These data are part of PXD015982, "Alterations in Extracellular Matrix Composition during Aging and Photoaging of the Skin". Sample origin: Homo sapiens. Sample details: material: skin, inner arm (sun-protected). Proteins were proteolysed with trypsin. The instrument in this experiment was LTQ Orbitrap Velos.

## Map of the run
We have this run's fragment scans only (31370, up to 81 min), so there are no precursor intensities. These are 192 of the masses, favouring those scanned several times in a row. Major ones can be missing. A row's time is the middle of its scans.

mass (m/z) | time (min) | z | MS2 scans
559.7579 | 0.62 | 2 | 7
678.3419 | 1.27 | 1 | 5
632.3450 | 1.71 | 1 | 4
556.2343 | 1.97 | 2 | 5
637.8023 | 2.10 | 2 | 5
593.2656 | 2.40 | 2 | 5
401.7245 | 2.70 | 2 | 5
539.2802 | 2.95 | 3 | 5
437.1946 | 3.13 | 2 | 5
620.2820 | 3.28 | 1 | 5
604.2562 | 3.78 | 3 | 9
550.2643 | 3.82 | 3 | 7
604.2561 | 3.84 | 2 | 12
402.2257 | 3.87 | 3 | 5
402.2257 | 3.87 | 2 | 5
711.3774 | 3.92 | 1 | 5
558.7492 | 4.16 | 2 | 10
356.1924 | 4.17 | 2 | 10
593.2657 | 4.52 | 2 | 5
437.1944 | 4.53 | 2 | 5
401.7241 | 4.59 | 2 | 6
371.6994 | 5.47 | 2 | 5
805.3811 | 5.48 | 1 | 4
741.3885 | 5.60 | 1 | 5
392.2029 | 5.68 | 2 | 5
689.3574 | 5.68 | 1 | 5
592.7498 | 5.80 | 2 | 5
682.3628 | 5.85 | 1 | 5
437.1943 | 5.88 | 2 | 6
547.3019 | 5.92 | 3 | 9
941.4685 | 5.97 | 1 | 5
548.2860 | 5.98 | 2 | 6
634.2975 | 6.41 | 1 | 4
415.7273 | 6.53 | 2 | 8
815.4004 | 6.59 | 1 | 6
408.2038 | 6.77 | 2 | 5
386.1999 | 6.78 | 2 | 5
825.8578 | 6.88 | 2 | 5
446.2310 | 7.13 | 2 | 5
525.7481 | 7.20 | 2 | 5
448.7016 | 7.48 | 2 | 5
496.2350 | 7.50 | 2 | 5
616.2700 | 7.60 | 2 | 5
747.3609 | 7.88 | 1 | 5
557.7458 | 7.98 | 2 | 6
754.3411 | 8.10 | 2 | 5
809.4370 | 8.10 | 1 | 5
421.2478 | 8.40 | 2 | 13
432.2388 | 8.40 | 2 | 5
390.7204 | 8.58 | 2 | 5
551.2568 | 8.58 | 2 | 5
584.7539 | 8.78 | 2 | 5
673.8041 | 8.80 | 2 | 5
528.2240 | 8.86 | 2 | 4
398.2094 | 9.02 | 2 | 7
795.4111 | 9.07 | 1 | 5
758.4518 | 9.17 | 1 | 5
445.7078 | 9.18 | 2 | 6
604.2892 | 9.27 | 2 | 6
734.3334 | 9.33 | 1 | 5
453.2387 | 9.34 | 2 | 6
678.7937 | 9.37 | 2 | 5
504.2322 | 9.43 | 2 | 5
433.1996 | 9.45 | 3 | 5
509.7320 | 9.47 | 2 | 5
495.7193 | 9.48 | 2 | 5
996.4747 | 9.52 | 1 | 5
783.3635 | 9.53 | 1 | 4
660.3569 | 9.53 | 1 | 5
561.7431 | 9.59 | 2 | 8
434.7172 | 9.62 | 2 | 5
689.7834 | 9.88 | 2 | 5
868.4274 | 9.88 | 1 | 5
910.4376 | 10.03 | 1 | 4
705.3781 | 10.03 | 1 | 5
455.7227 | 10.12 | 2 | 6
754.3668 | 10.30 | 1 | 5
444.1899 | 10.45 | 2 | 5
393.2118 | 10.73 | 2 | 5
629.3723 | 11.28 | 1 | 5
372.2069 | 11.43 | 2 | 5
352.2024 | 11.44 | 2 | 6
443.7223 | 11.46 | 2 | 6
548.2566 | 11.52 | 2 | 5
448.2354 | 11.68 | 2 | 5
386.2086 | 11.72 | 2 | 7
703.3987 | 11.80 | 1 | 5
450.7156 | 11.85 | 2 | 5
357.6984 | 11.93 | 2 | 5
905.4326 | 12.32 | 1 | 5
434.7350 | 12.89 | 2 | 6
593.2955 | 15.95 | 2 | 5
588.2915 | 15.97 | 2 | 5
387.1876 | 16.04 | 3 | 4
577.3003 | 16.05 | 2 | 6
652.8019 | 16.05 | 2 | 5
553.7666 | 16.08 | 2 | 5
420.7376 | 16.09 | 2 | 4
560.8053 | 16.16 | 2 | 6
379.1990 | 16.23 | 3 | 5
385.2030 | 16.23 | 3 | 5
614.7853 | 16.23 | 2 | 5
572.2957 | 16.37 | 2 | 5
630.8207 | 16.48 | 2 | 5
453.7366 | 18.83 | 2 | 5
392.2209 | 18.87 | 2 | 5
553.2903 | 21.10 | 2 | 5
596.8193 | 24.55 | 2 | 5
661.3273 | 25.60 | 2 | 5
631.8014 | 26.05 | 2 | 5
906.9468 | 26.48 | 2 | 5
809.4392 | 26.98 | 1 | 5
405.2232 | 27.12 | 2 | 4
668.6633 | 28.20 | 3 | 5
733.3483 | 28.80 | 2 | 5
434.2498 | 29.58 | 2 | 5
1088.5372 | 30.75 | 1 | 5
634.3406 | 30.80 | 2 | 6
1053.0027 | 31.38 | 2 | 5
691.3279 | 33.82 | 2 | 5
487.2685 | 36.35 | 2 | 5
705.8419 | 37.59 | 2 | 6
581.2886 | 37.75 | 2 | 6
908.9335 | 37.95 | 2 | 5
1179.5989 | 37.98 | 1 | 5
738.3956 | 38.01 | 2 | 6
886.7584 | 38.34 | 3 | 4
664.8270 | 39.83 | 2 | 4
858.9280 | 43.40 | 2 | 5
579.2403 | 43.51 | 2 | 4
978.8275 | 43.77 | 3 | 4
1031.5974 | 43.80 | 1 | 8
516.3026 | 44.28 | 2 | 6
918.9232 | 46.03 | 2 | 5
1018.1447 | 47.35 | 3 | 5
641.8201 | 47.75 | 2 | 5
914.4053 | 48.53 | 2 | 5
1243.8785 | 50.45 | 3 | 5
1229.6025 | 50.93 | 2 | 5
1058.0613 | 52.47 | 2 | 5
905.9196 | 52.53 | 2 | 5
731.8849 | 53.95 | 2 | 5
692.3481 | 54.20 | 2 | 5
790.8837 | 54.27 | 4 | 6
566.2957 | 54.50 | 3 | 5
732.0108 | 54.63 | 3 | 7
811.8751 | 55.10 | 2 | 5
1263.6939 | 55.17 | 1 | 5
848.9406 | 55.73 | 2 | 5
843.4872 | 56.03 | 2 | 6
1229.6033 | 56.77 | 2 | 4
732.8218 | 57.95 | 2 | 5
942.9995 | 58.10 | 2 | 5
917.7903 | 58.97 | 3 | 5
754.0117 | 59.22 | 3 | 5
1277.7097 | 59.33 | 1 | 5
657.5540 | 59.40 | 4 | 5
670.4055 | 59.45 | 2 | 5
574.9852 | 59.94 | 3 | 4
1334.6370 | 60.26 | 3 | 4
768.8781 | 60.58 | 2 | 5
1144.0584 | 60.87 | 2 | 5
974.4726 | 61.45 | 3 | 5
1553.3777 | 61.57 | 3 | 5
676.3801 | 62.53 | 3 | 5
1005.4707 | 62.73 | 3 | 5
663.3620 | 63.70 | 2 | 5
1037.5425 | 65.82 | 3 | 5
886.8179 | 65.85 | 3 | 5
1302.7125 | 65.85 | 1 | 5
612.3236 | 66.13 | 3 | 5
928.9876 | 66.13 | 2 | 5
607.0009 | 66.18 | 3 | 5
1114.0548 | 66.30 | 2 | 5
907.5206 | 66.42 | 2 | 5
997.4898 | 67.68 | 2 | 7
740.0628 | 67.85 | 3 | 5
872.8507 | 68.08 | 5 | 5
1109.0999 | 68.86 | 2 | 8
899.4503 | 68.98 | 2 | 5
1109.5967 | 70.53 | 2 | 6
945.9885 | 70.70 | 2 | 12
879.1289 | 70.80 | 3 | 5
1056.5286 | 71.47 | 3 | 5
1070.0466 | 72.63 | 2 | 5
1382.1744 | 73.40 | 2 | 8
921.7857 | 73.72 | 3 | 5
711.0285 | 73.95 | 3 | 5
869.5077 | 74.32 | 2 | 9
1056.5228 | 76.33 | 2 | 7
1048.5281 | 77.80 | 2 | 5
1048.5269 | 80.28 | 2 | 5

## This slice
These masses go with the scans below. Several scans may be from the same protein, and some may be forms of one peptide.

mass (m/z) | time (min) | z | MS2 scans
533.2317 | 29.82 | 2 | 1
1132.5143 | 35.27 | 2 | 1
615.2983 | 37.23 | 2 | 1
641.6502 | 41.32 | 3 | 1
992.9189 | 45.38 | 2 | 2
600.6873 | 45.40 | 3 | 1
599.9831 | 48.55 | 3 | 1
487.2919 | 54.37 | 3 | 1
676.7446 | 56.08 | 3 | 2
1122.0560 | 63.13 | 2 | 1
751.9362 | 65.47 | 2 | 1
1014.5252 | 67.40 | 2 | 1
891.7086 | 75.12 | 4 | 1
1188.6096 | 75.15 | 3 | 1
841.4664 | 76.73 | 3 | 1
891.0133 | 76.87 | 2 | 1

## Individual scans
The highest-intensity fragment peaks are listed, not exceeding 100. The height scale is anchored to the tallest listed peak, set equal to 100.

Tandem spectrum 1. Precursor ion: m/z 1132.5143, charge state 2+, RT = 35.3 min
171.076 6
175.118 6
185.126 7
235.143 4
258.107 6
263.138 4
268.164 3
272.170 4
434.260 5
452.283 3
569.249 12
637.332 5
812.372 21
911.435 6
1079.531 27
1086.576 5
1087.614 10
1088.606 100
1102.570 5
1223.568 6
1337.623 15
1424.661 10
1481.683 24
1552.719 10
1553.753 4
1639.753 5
Proposed peptide: VYSTSSSAGSGGGSPAVGSVC[Carbamidomethyl]YAR (prob. 99%)
Source protein: Keratin, type II cytoskeletal 1b (KRT77, Q7Z794) (or a close relative)
What each peak is: 175.118 y1 | 235.143 a2 | 263.138 b2 | 268.164 PAV internal | 569.249 y4 | 812.372 y7 | 911.435 y8 | 1079.531 y10 | 1223.568 y12 | 1337.623 y14 | 1424.661 y15 | 1481.683 y16 | 1552.719 y17 | 1639.753 y18

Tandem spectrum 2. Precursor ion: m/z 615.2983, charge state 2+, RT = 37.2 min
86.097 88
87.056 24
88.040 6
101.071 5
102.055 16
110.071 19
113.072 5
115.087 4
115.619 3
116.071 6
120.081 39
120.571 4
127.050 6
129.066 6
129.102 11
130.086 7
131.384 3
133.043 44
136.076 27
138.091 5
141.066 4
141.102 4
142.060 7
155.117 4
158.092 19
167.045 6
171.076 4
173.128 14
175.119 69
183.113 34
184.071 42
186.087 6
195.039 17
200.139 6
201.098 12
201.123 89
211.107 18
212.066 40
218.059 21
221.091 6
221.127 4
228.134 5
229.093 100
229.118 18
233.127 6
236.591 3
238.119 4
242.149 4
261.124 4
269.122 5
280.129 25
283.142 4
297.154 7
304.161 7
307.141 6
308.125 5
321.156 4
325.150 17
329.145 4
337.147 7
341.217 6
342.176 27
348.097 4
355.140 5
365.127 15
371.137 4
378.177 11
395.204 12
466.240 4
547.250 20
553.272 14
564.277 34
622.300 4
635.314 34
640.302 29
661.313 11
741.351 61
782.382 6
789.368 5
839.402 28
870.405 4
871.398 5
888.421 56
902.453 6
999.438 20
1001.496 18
Proposed peptide: NNLFTSSAGYR (prob. 99%)
Source protein: Collagen alpha-3(VI) chain (COL6A3, P12111)
What each peak is: 86.097 immonium L/I | 87.056 a1 | 101.071 AG-CO internal | 120.081 immonium F | 129.066 AG internal | 136.076 immonium Y | 158.092 y1-NH3 | 175.119 y1 | 200.139 NL-CO internal | 201.098 a2 | 212.066 b2-NH3 | 221.091 GY internal | 228.134 NL internal | 229.093 b2 | 321.156 y2-NH3 | 325.150 b3-NH3 | 342.176 b3 | 378.177 y3-NH3 | 395.204 y3 | 466.240 y4 | 553.272 y5 | 622.300 y6-H2O | 640.302 y6 | 741.351 y7 | 870.405 y8-H2O | 871.398 y8-NH3 | 888.421 y8 | 1001.496 y9

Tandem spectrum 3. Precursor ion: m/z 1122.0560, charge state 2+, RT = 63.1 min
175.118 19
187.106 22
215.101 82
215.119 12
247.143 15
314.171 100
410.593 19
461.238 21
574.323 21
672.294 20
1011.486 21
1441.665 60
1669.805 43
Proposed peptide: DVVFLIDGSQSAGP[Oxidation]EFQYVR (prob. 35%)
Source protein: Collagen alpha-3(VI) chain (COL6A3, P12111), if the peptide is right
What each peak is: 175.118 y1 | 187.106 a2 | 215.101 b2 | 247.143 VF internal | 314.171 b3 | 461.238 b4 | 574.323 b5 | 1011.486 y8 | 1441.665 y13

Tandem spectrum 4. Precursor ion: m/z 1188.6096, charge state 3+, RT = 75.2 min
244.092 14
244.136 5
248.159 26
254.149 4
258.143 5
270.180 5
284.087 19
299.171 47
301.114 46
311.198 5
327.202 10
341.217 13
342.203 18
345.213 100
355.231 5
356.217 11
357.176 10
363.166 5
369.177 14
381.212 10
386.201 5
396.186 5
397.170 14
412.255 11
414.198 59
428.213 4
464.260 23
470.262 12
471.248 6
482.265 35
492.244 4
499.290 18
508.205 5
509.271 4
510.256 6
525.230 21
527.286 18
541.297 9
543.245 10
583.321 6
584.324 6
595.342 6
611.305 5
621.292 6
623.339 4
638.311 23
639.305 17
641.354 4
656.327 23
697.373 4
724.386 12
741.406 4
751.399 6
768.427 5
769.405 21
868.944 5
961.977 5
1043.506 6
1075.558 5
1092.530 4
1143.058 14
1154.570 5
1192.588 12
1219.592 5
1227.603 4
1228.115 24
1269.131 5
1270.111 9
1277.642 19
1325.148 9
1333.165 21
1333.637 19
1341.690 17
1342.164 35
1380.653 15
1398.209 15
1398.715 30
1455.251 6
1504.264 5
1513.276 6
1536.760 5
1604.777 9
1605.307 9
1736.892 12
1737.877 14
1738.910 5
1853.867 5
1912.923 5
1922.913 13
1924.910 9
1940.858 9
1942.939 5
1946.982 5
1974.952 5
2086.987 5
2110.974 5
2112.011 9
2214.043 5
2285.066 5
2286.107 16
Proposed peptide: LEIGQDLIQVAVAQYADTVRPEFYFNTHPTK (prob. 99%)
Source protein: Collagen alpha-3(VI) chain (COL6A3, P12111)
What each peak is: 244.092 QD internal | 248.159 y2 | 270.180 VAV internal | 299.171 IGQ internal | 301.114 GQD internal | 327.202 y3-H2O | 341.217 IQV internal | 342.203 DLI internal | 345.213 y3 | 355.231 LIQ internal | 356.217 b3 | 357.176 QDL internal | 363.166 AQY internal | 412.255 IQVA internal | 414.198 IGQD internal | 428.213 EIGQ internal | 464.260 y4-H2O | 470.262 QDLI internal | 482.265 y4 | 541.297 b5 | 583.321 y5 | 638.311 b6-H2O | 639.305 b6-NH3 | 656.327 b6 | 697.373 y6 | 751.399 b7-H2O | 769.405 b7 | 868.944 y14++ | 961.977 y16++ | 1043.506 y17++ | 1143.058 y19++ | 1154.570 y9 | 1192.588 y20++ | 1219.592 y21-NH3++ | 1228.115 y21++ | 1269.131 y22-NH3++ | 1277.642 y22++ | 1333.165 y23-NH3++ | 1341.690 y23++ | 1380.653 y11 | 1398.209 y24++ | 1398.715 y24++ isotope | 1536.760 y12 | 1604.777 y28++ | 1736.892 y14 | 1922.913 y16 | 2214.043 y18 | 2285.066 y19

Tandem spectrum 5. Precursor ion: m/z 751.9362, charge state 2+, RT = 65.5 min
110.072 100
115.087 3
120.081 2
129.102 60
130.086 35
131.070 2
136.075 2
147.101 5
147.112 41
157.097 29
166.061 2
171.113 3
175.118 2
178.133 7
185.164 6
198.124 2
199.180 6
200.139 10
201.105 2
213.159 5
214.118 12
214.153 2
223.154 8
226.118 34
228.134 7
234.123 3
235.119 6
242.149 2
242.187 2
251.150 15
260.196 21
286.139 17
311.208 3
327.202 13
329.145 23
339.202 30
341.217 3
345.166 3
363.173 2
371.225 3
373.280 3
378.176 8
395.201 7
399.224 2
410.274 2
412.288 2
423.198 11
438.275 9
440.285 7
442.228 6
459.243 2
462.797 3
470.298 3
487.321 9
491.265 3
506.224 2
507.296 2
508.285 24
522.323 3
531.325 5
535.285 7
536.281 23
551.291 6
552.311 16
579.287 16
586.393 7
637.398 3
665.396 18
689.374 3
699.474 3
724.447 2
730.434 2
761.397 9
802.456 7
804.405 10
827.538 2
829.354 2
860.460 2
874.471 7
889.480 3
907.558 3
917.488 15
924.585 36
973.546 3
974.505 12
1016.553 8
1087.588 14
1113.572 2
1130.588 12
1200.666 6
Proposed peptide: [Carbamyl]-IGDLHPQIVNLLK (prob. 90%)
Source protein: Collagen alpha-3(VI) chain (COL6A3, P12111)
What each peak is: 110.072 immonium H | 129.102 a1 | 130.086 y1-NH3 | 147.112 y1 | 157.097 b1 | 185.164 IV-CO internal | 198.124 PQ-CO internal | 200.139 NL-CO internal | 213.159 IV internal | 214.118 b2 | 214.153 QI-CO internal | 223.154 LH-CO internal | 226.118 PQ internal | 228.134 NL internal | 235.119 HP internal | 242.149 QI internal | 242.187 y2-H2O | 251.150 LH internal | 260.196 y2 | 286.139 GDL internal | 327.202 IVN internal | 329.145 b3 | 339.202 PQI internal | 341.217 QIV internal | 373.280 y3 | 423.198 GDLH internal | 440.285 IVNL internal | 442.228 b4 | 459.243 b8++ | 462.797 y8++ | 470.298 y4-NH3 | 487.321 y4 | 531.325 y9++ | 551.291 a5 | 552.311 PQIVN internal | 579.287 b5 | 586.393 y5 | 665.396 PQIVNL internal | 699.474 y6 | 804.405 b7 | 827.538 y7 | 907.558 y8-NH3 | 917.488 b8 | 924.585 y8 | 1016.553 b9 | 1113.572 b10-NH3 | 1130.588 b10

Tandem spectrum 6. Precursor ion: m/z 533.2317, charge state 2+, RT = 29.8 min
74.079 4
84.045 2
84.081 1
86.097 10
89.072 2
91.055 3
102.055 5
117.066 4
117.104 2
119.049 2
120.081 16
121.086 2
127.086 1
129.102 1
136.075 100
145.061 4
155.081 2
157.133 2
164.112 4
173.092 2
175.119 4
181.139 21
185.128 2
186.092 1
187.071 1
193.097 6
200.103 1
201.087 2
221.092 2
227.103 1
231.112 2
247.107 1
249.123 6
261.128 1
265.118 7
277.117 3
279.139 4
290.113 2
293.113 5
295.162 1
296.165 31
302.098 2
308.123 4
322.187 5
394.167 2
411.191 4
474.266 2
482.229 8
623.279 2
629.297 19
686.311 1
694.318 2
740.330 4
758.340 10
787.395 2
Proposed peptide: SGYEFADDR[Label:13C(6)] (prob. 99%)
Source protein: Nidogen-2 (NID2, Q14112)
What each peak is: 84.045 immonium E-H2O | 102.055 immonium E | 117.066 a2 | 120.081 immonium F | 121.086 immonium F isotope | 136.075 immonium Y | 145.061 b2 | 164.112 y1-NH3 | 181.139 y1 | 187.071 AD internal | 193.097 GY-CO internal | 221.092 GY internal | 249.123 EF-CO internal | 265.118 YE-CO internal | 277.117 EF internal | 279.139 y2-NH3 | 290.113 b3-H2O | 293.113 YE internal | 296.165 y2 | 302.098 ADD internal | 308.123 b3 | 394.167 y3-NH3 | 411.191 y3 | 482.229 y4 | 629.297 y5 | 740.330 y6-H2O | 758.340 y6

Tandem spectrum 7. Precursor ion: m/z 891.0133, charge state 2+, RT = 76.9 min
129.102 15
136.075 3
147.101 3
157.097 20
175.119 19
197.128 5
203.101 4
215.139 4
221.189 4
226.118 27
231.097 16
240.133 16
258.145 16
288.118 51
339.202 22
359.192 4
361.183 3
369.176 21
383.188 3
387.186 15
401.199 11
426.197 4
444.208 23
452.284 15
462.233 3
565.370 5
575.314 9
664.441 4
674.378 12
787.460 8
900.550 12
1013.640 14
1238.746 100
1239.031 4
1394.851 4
Proposed peptide: [Carbamyl]-ITEGVPQLLIVLTADR (prob. 85%)
Source protein: Collagen alpha-3(VI) chain (COL6A3, P12111)
What each peak is: 129.102 a1 | 157.097 b1 | 175.119 y1 | 197.128 VP internal | 203.101 TE-CO internal | 215.139 LT internal | 226.118 PQ internal | 231.097 TE internal | 240.133 b2-H2O | 258.145 b2 | 288.118 TEG internal | 339.202 PQL internal | 359.192 a3 | 361.183 y3 | 369.176 b3-H2O | 387.186 b3 | 426.197 b4-H2O | 444.208 b4 | 452.284 PQLL internal | 462.233 y4 | 565.370 PQLLI internal | 575.314 y5 | 664.441 PQLLIV internal | 674.378 y6 | 787.460 y7 | 900.550 y8 | 1013.640 y9 | 1238.746 y11

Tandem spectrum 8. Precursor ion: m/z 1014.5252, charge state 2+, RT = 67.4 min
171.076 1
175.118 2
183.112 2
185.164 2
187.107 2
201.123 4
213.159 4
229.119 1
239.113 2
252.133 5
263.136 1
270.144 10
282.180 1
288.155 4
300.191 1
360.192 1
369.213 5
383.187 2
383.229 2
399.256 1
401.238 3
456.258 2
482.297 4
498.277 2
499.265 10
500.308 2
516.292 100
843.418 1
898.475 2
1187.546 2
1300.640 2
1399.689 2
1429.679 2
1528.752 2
Proposed peptide: VTSVLVELEC[Carbamidomethyl]PGLDPPFR (prob. 99%)
Source protein: Gremlin-2 (GREM2, Q9H772)
What each peak is: 175.118 y1 | 183.112 b2-H2O | 185.164 VL-CO internal | 187.107 SV internal | 201.123 b2 | 213.159 VL internal | 229.119 VE internal | 270.144 b3-H2O | 282.180 SVL-H2O internal | 288.155 b3 | 300.191 SVL internal | 369.213 b4-H2O | 399.256 SVLV internal | 401.238 TSVL internal | 482.297 b5-H2O | 499.265 y4-NH3 | 500.308 b5 | 516.292 y4 | 898.475 y8 | 1187.546 y10 | 1300.640 y11 | 1429.679 y12 | 1528.752 y13

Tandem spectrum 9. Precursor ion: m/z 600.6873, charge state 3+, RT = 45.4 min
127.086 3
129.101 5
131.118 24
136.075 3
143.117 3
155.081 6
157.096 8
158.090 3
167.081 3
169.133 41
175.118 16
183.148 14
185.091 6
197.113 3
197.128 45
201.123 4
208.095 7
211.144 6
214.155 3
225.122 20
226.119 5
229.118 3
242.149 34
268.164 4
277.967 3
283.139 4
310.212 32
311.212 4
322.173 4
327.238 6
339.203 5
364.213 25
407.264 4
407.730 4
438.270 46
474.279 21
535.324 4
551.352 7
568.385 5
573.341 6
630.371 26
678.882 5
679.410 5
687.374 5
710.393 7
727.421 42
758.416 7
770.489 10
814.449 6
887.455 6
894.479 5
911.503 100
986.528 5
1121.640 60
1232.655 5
Proposed peptide: LQPVLQPLPSPGVGGK[Carbamidomethyl]R (prob. 70%)
Source protein: Collagen alpha-3(VI) chain (COL6A3, P12111), if the peptide is right
What each peak is: 127.086 PG-CO internal | 129.101 GV-CO internal | 155.081 PG internal | 157.096 GV internal | 158.090 y1-NH3 | 167.081 PS-H2O internal | 169.133 PV-CO internal | 175.118 y1 | 183.148 PL-CO internal | 185.091 PS internal | 197.128 PV internal | 211.144 PL internal | 214.155 a2 | 225.122 b2-NH3 | 226.119 QP internal | 242.149 b2 | 310.212 PVL internal | 311.212 a3 | 322.173 b3-NH3 | 339.203 b3 | 364.213 y7++ | 407.730 y8++ | 438.270 b4 | 474.279 y4 | 535.324 PVLQP internal | 551.352 b5 | 573.341 y5 | 630.371 y6 | 679.410 b6 | 710.393 y7-NH3 | 727.421 y7 | 814.449 y8 | 894.479 y9-NH3 | 911.503 y9 | 1121.640 y11 | 1232.655 y12-NH3

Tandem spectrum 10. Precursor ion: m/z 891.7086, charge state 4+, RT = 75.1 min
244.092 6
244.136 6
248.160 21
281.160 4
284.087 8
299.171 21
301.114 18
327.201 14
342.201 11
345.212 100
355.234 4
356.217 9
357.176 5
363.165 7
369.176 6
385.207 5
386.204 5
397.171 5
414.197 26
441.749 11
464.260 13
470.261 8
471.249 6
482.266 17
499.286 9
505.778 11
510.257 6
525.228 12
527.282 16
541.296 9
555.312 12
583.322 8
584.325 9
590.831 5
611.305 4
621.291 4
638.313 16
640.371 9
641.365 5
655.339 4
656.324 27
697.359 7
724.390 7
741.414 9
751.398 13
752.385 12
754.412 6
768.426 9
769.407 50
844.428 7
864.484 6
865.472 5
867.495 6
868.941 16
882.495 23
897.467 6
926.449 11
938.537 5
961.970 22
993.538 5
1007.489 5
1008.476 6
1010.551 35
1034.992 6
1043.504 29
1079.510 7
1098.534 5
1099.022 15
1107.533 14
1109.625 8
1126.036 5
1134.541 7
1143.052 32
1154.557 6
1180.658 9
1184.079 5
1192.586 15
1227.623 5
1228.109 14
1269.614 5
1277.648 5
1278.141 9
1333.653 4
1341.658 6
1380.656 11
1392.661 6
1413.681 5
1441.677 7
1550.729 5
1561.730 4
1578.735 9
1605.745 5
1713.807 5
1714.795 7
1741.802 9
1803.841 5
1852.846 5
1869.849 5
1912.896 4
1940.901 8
Same neutral mass as scan 4, in a different charge state and at about the same time. The peaks in common include that scan's y11, y14++, y16++, y17++, y19++, y20++, y21++ and y22++.
Proposed peptide: LEIGQDLIQVAVAQYADTVRPEFYFNTHPTK (prob. 99%)
Source protein: Collagen alpha-3(VI) chain (COL6A3, P12111)
What each peak is: 244.092 QD internal | 248.160 y2 | 299.171 IGQ internal | 301.114 GQD internal | 327.201 y3-H2O | 342.201 DLI internal | 345.212 y3 | 355.234 LIQ internal | 356.217 b3 | 357.176 QDL internal | 363.165 AQY internal | 414.197 IGQD internal | 464.260 y4-H2O | 470.261 QDLI internal | 482.266 y4 | 541.296 b5 | 583.322 y5 | 638.313 b6-H2O | 656.324 b6 | 697.359 y6 | 741.414 a7 | 751.398 b7-H2O | 752.385 b7-NH3 | 769.407 b7 | 844.428 y7 | 864.484 b8-H2O | 865.472 b8-NH3 | 868.941 y14++ | 882.495 b8 | 926.449 y15++ | 961.970 y16++ | 1007.489 y8 | 1010.551 b9 | 1034.992 y17-NH3++ | 1043.504 y17++ | 1098.534 y18-H2O++ | 1099.022 y18-NH3++ | 1107.533 y18++ | 1109.625 b10 | 1134.541 y19-NH3++ | 1143.052 y19++ | 1154.557 y9 | 1180.658 b11 | 1184.079 y20-NH3++ | 1192.586 y20++ | 1228.109 y21++ | 1277.648 y22++ | 1278.141 y22++ isotope | 1341.658 y23++ | 1380.656 y11

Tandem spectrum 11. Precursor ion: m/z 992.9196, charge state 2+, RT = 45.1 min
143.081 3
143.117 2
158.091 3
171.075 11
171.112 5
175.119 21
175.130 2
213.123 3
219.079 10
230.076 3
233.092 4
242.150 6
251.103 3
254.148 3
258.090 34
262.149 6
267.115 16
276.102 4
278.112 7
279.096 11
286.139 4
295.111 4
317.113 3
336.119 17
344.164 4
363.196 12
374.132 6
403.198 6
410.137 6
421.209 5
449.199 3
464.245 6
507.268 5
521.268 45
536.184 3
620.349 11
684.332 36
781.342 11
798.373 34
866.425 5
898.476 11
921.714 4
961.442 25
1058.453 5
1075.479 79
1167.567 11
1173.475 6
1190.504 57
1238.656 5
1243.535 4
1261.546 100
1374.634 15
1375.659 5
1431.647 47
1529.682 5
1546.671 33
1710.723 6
Proposed peptide: GSMYDGLADNYNYGTTSR (prob. 99%)
Source protein: Plakophilin-1 (PKP1, Q13835)
What each peak is: 143.117 GL-CO internal | 158.091 y1-NH3 | 171.112 GL internal | 175.119 y1 | 219.079 SM internal | 230.076 DN internal | 242.150 GLA internal | 251.103 YD-CO internal | 258.090 b3-H2O | 262.149 y2 | 267.115 MY-CO internal | 276.102 b3 | 278.112 NY internal | 279.096 YD internal | 286.139 DGL internal | 295.111 MY internal | 336.119 YDG internal | 363.196 y3 | 410.137 MYD internal | 449.199 YDGL internal | 464.245 y4 | 521.268 y5 | 536.184 b5-H2O | 684.332 y6 | 781.342 y7-NH3 | 798.373 y7 | 961.442 y8 | 1058.453 y9-NH3 | 1075.479 y9 | 1173.475 y10-NH3 | 1190.504 y10 | 1243.535 y11-H2O | 1261.546 y11 | 1374.634 y12 | 1431.647 y13 | 1546.671 y14

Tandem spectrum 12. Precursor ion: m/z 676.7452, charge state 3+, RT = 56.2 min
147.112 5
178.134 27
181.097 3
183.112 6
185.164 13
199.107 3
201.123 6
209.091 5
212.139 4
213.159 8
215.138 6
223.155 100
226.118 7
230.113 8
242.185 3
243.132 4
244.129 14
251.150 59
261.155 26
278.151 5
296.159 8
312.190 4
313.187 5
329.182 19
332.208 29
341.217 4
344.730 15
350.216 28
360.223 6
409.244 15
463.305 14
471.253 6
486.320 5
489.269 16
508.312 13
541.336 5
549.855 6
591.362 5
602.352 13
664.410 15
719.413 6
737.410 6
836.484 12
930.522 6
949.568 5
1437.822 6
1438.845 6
Proposed peptide: HIVLKPPTIVTQVIEVNK (prob. 99%)
Source protein: Collagen alpha-3(VI) chain (COL6A3, P12111)
What each peak is: 147.112 y1 | 181.097 PT-H2O internal | 183.112 VT-H2O internal | 185.164 IV-CO internal | 199.107 PT internal | 201.123 VT internal | 213.159 IV internal | 215.138 TI internal | 223.155 a2 | 230.113 TQ internal | 242.185 LK internal | 243.132 IE internal | 244.129 y2-NH3 | 251.150 b2 | 261.155 y2 | 278.151 PPT-H2O internal | 296.159 PPT internal | 312.190 PTI internal | 329.182 VTQ internal | 332.208 b3-H2O | 341.217 QVI internal | 344.730 b6++ | 350.216 b3 | 360.223 y3 | 409.244 PPTI internal | 463.305 b4 | 471.253 y4-H2O | 489.269 y4 | 508.312 PPTIV internal | 541.336 b10-NH3++ | 549.855 b10++ | 602.352 y5 | 664.410 b12++ | 719.413 y13++ | 930.522 y8 | 1437.822 y13

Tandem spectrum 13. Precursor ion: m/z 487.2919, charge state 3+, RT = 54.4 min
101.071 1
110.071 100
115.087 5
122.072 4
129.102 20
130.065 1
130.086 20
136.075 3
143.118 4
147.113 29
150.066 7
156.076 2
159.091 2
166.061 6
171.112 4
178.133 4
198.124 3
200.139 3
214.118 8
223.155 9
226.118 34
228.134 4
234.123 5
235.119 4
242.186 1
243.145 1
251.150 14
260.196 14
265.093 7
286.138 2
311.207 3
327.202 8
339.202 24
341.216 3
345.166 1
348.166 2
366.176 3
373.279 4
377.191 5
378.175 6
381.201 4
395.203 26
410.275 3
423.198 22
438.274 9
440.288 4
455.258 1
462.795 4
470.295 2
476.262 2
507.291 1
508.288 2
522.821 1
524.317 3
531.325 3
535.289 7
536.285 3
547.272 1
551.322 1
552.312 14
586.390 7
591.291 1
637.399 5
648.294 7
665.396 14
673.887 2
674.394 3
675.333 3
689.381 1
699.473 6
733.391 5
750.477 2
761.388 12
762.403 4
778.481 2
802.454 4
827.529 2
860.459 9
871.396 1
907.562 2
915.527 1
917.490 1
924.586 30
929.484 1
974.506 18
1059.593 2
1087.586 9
Against scan 5, this peptide measures about 43.00 Da lighter. Recurring here: scan 5's y2, y3, y5, y6, y7, y8, y8++ and y9++. Shifted by that mass: that scan's b2 to 171.112, b3 to 286.138, b5 to 536.285, b7 to 761.388, b10 to 1087.586.
Proposed peptide: IGDLHPQIVNLLK (prob. 99%)
Source protein: Collagen alpha-3(VI) chain (COL6A3, P12111)
What each peak is: 101.071 immonium Q | 110.071 immonium H | 129.102 y1-H2O | 130.086 y1-NH3 | 143.118 a2 | 147.113 y1 | 171.112 b2 | 198.124 PQ-CO internal | 200.139 NL-CO internal | 214.118 VN internal | 223.155 LH-CO internal | 226.118 PQ internal | 228.134 NL internal | 235.119 HP internal | 242.186 y2-H2O | 251.150 LH internal | 260.196 y2 | 286.138 b3 | 327.202 IVN internal | 339.202 PQI internal | 341.216 QIV internal | 366.176 DLH internal | 373.279 y3 | 381.201 b7++ | 423.198 GDLH internal | 440.288 IVNL internal | 455.258 QIVN internal | 462.795 y8++ | 470.295 y4-NH3 | 476.262 LHPQ internal | 508.288 a5 | 531.325 y9++ | 535.289 b10-H2O++ | 536.285 b5 | 552.312 PQIVN internal | 586.390 y5 | 665.396 PQIVNL internal | 673.887 y12++ | 674.394 y12++ isotope | 699.473 y6 | 733.391 a7 | 761.388 b7 | 827.529 y7 | 907.562 y8-NH3 | 924.586 y8 | 1059.593 a10 | 1087.586 b10

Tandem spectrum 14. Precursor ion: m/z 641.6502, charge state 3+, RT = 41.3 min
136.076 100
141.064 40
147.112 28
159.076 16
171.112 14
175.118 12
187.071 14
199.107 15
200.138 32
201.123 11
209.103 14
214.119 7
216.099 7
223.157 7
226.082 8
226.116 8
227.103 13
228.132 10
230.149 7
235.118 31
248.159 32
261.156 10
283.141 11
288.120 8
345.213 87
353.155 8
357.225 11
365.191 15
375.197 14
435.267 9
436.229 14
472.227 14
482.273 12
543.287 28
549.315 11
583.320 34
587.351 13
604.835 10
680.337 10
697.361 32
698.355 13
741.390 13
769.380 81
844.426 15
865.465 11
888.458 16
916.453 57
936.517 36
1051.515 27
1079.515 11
Compared with scan 10, the neutral mass is about 1640.88 Da lighter. Recurring here: that scan's y2, y3, y4, y5, y6 and y7.
Proposed peptide: ADTVRPEFYFNTHPTK (prob. 99%)
Source protein: Collagen alpha-3(VI) chain (COL6A3, P12111)
What each peak is: 136.076 immonium Y | 147.112 y1 | 159.076 a2 | 171.112 PT-CO internal | 187.071 b2 | 199.107 PT internal | 201.123 TV internal | 216.099 NT internal | 227.103 PE internal | 230.149 y2-H2O | 235.118 HP internal | 248.159 y2 | 288.120 b3 | 345.213 y3 | 353.155 NTH internal | 357.225 TVR internal | 482.273 y4 | 543.287 b5 | 583.320 y5 | 680.337 y6-NH3 | 697.361 y6 | 741.390 a7 | 769.380 b7 | 844.426 y7 | 888.458 a8 | 916.453 b8 | 1051.515 a9 | 1079.515 b9

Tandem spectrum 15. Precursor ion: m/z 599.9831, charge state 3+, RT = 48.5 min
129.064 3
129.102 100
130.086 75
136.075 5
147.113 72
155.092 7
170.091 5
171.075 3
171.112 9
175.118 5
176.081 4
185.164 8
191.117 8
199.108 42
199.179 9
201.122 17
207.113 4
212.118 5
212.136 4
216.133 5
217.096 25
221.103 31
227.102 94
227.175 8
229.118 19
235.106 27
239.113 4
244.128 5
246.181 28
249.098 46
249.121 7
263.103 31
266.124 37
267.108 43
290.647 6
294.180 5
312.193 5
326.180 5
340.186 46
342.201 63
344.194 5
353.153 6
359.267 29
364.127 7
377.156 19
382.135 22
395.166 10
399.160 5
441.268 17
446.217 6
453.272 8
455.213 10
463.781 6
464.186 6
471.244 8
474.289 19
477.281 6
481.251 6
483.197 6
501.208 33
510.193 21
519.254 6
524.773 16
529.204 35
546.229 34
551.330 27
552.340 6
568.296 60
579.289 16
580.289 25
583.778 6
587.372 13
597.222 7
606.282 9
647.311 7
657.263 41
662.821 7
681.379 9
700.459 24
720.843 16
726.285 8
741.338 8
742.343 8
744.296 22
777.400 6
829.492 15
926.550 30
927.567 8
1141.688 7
Proposed peptide: FDEHQSKPEILN[Deamidated]LVK (prob. 99%)
Source protein: Collagen alpha-3(VI) chain (COL6A3, P12111)
What each peak is: 129.102 y1-H2O | 130.086 y1-NH3 | 147.113 y1 | 235.106 a2 | 246.181 y2 | 263.103 b2 | 326.180 QSK-H2O internal | 340.186 PEI internal | 342.201 ILN[Deamidated] internal | 344.194 QSK internal | 353.153 HQS internal | 359.267 y3 | 364.127 DEH-H2O internal | 377.156 EHQ-H2O internal | 382.135 DEH internal | 395.166 EHQ internal | 441.268 LN[Deamidated]LV internal | 453.272 PEIL internal | 463.781 y8++ | 471.244 EILN[Deamidated] internal | 474.289 y4 | 481.251 HQSK internal | 501.208 a4 | 510.193 DEHQ internal | 529.204 b4 | 568.296 PEILN[Deamidated] internal | 587.372 y5 | 606.282 b10++ | 657.263 b5 | 662.821 b11++ | 681.379 PEILN[Deamidated]L internal | 700.459 y6 | 726.285 b6-H2O | 744.296 b6 | 829.492 y7 | 926.550 y8 | 1141.688 y10

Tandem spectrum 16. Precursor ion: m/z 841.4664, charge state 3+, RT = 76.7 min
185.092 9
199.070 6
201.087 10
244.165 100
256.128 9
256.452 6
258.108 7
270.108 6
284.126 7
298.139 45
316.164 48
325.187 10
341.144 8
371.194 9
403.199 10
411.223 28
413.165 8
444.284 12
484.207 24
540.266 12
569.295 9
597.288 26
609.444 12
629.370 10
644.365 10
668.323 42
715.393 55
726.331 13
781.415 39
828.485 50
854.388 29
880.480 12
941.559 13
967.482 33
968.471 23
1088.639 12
Proposed peptide: ADPAELEQIVLSPAFILAAESLPK (prob. 99%)
Source protein: Collagen alpha-3(VI) chain (COL6A3, P12111)
What each peak is: 185.092 SP internal | 201.087 AE internal | 244.165 y2 | 256.128 a3 | 258.108 EQ internal | 284.126 b3 | 298.139 PAE internal | 316.164 PAF internal | 371.194 LEQ internal | 403.199 SPAF internal | 411.223 PAEL internal | 413.165 DPAE internal | 444.284 y4 | 484.207 b5 | 540.266 PAELE internal | 569.295 a6 | 597.288 b6 | 644.365 y6 | 668.323 PAELEQ internal | 715.393 y7 | 726.331 b7 | 828.485 y8 | 854.388 b8 | 941.559 y9 | 967.482 b9 | 1088.639 y10

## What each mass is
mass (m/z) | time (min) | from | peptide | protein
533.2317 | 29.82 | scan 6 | SGYEFADDR[Label:13C(6)] | NID2
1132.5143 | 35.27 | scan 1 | VYSTSSSAGSGGGSPAVGSVC[Carbamidomethyl]YAR | KRT77 (or a close relative)
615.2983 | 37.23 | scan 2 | NNLFTSSAGYR | COL6A3
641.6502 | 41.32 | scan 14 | ADTVRPEFYFNTHPTK | COL6A3
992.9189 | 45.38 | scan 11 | GSMYDGLADNYNYGTTSR | PKP1
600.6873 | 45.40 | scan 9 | LQPVLQPLPSPGVGGK[Carbamidomethyl]R (uncertain) | COL6A3, if the peptide is right
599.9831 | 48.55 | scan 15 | FDEHQSKPEILN[Deamidated]LVK | COL6A3
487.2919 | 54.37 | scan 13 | IGDLHPQIVNLLK | COL6A3
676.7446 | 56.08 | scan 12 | HIVLKPPTIVTQVIEVNK | COL6A3
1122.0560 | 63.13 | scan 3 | DVVFLIDGSQSAGP[Oxidation]EFQYVR (only a guess) | COL6A3, if the peptide is right
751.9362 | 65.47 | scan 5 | [Carbamyl]-IGDLHPQIVNLLK | COL6A3
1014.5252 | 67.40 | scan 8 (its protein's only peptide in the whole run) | VTSVLVELEC[Carbamidomethyl]PGLDPPFR | GREM2 (rests on one peptide)
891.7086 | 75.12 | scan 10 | LEIGQDLIQVAVAQYADTVRPEFYFNTHPTK | COL6A3
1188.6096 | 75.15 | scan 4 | LEIGQDLIQVAVAQYADTVRPEFYFNTHPTK | COL6A3
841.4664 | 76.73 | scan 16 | ADPAELEQIVLSPAFILAAESLPK | COL6A3
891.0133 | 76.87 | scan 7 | [Carbamyl]-ITEGVPQLLIVLTADR | COL6A3

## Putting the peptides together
- Scans 2, 4, 5, 7, 10, 12, 13, 14, 15 and 16: 8 peptides of Collagen alpha-3(VI) chain (COL6A3, P12111). These scans cover residues 426-443, 475-505, 534-544, 890-904, 978-1014 and 1128-1143 of its 3177 residues. Scans 3 and 9 may belong here too.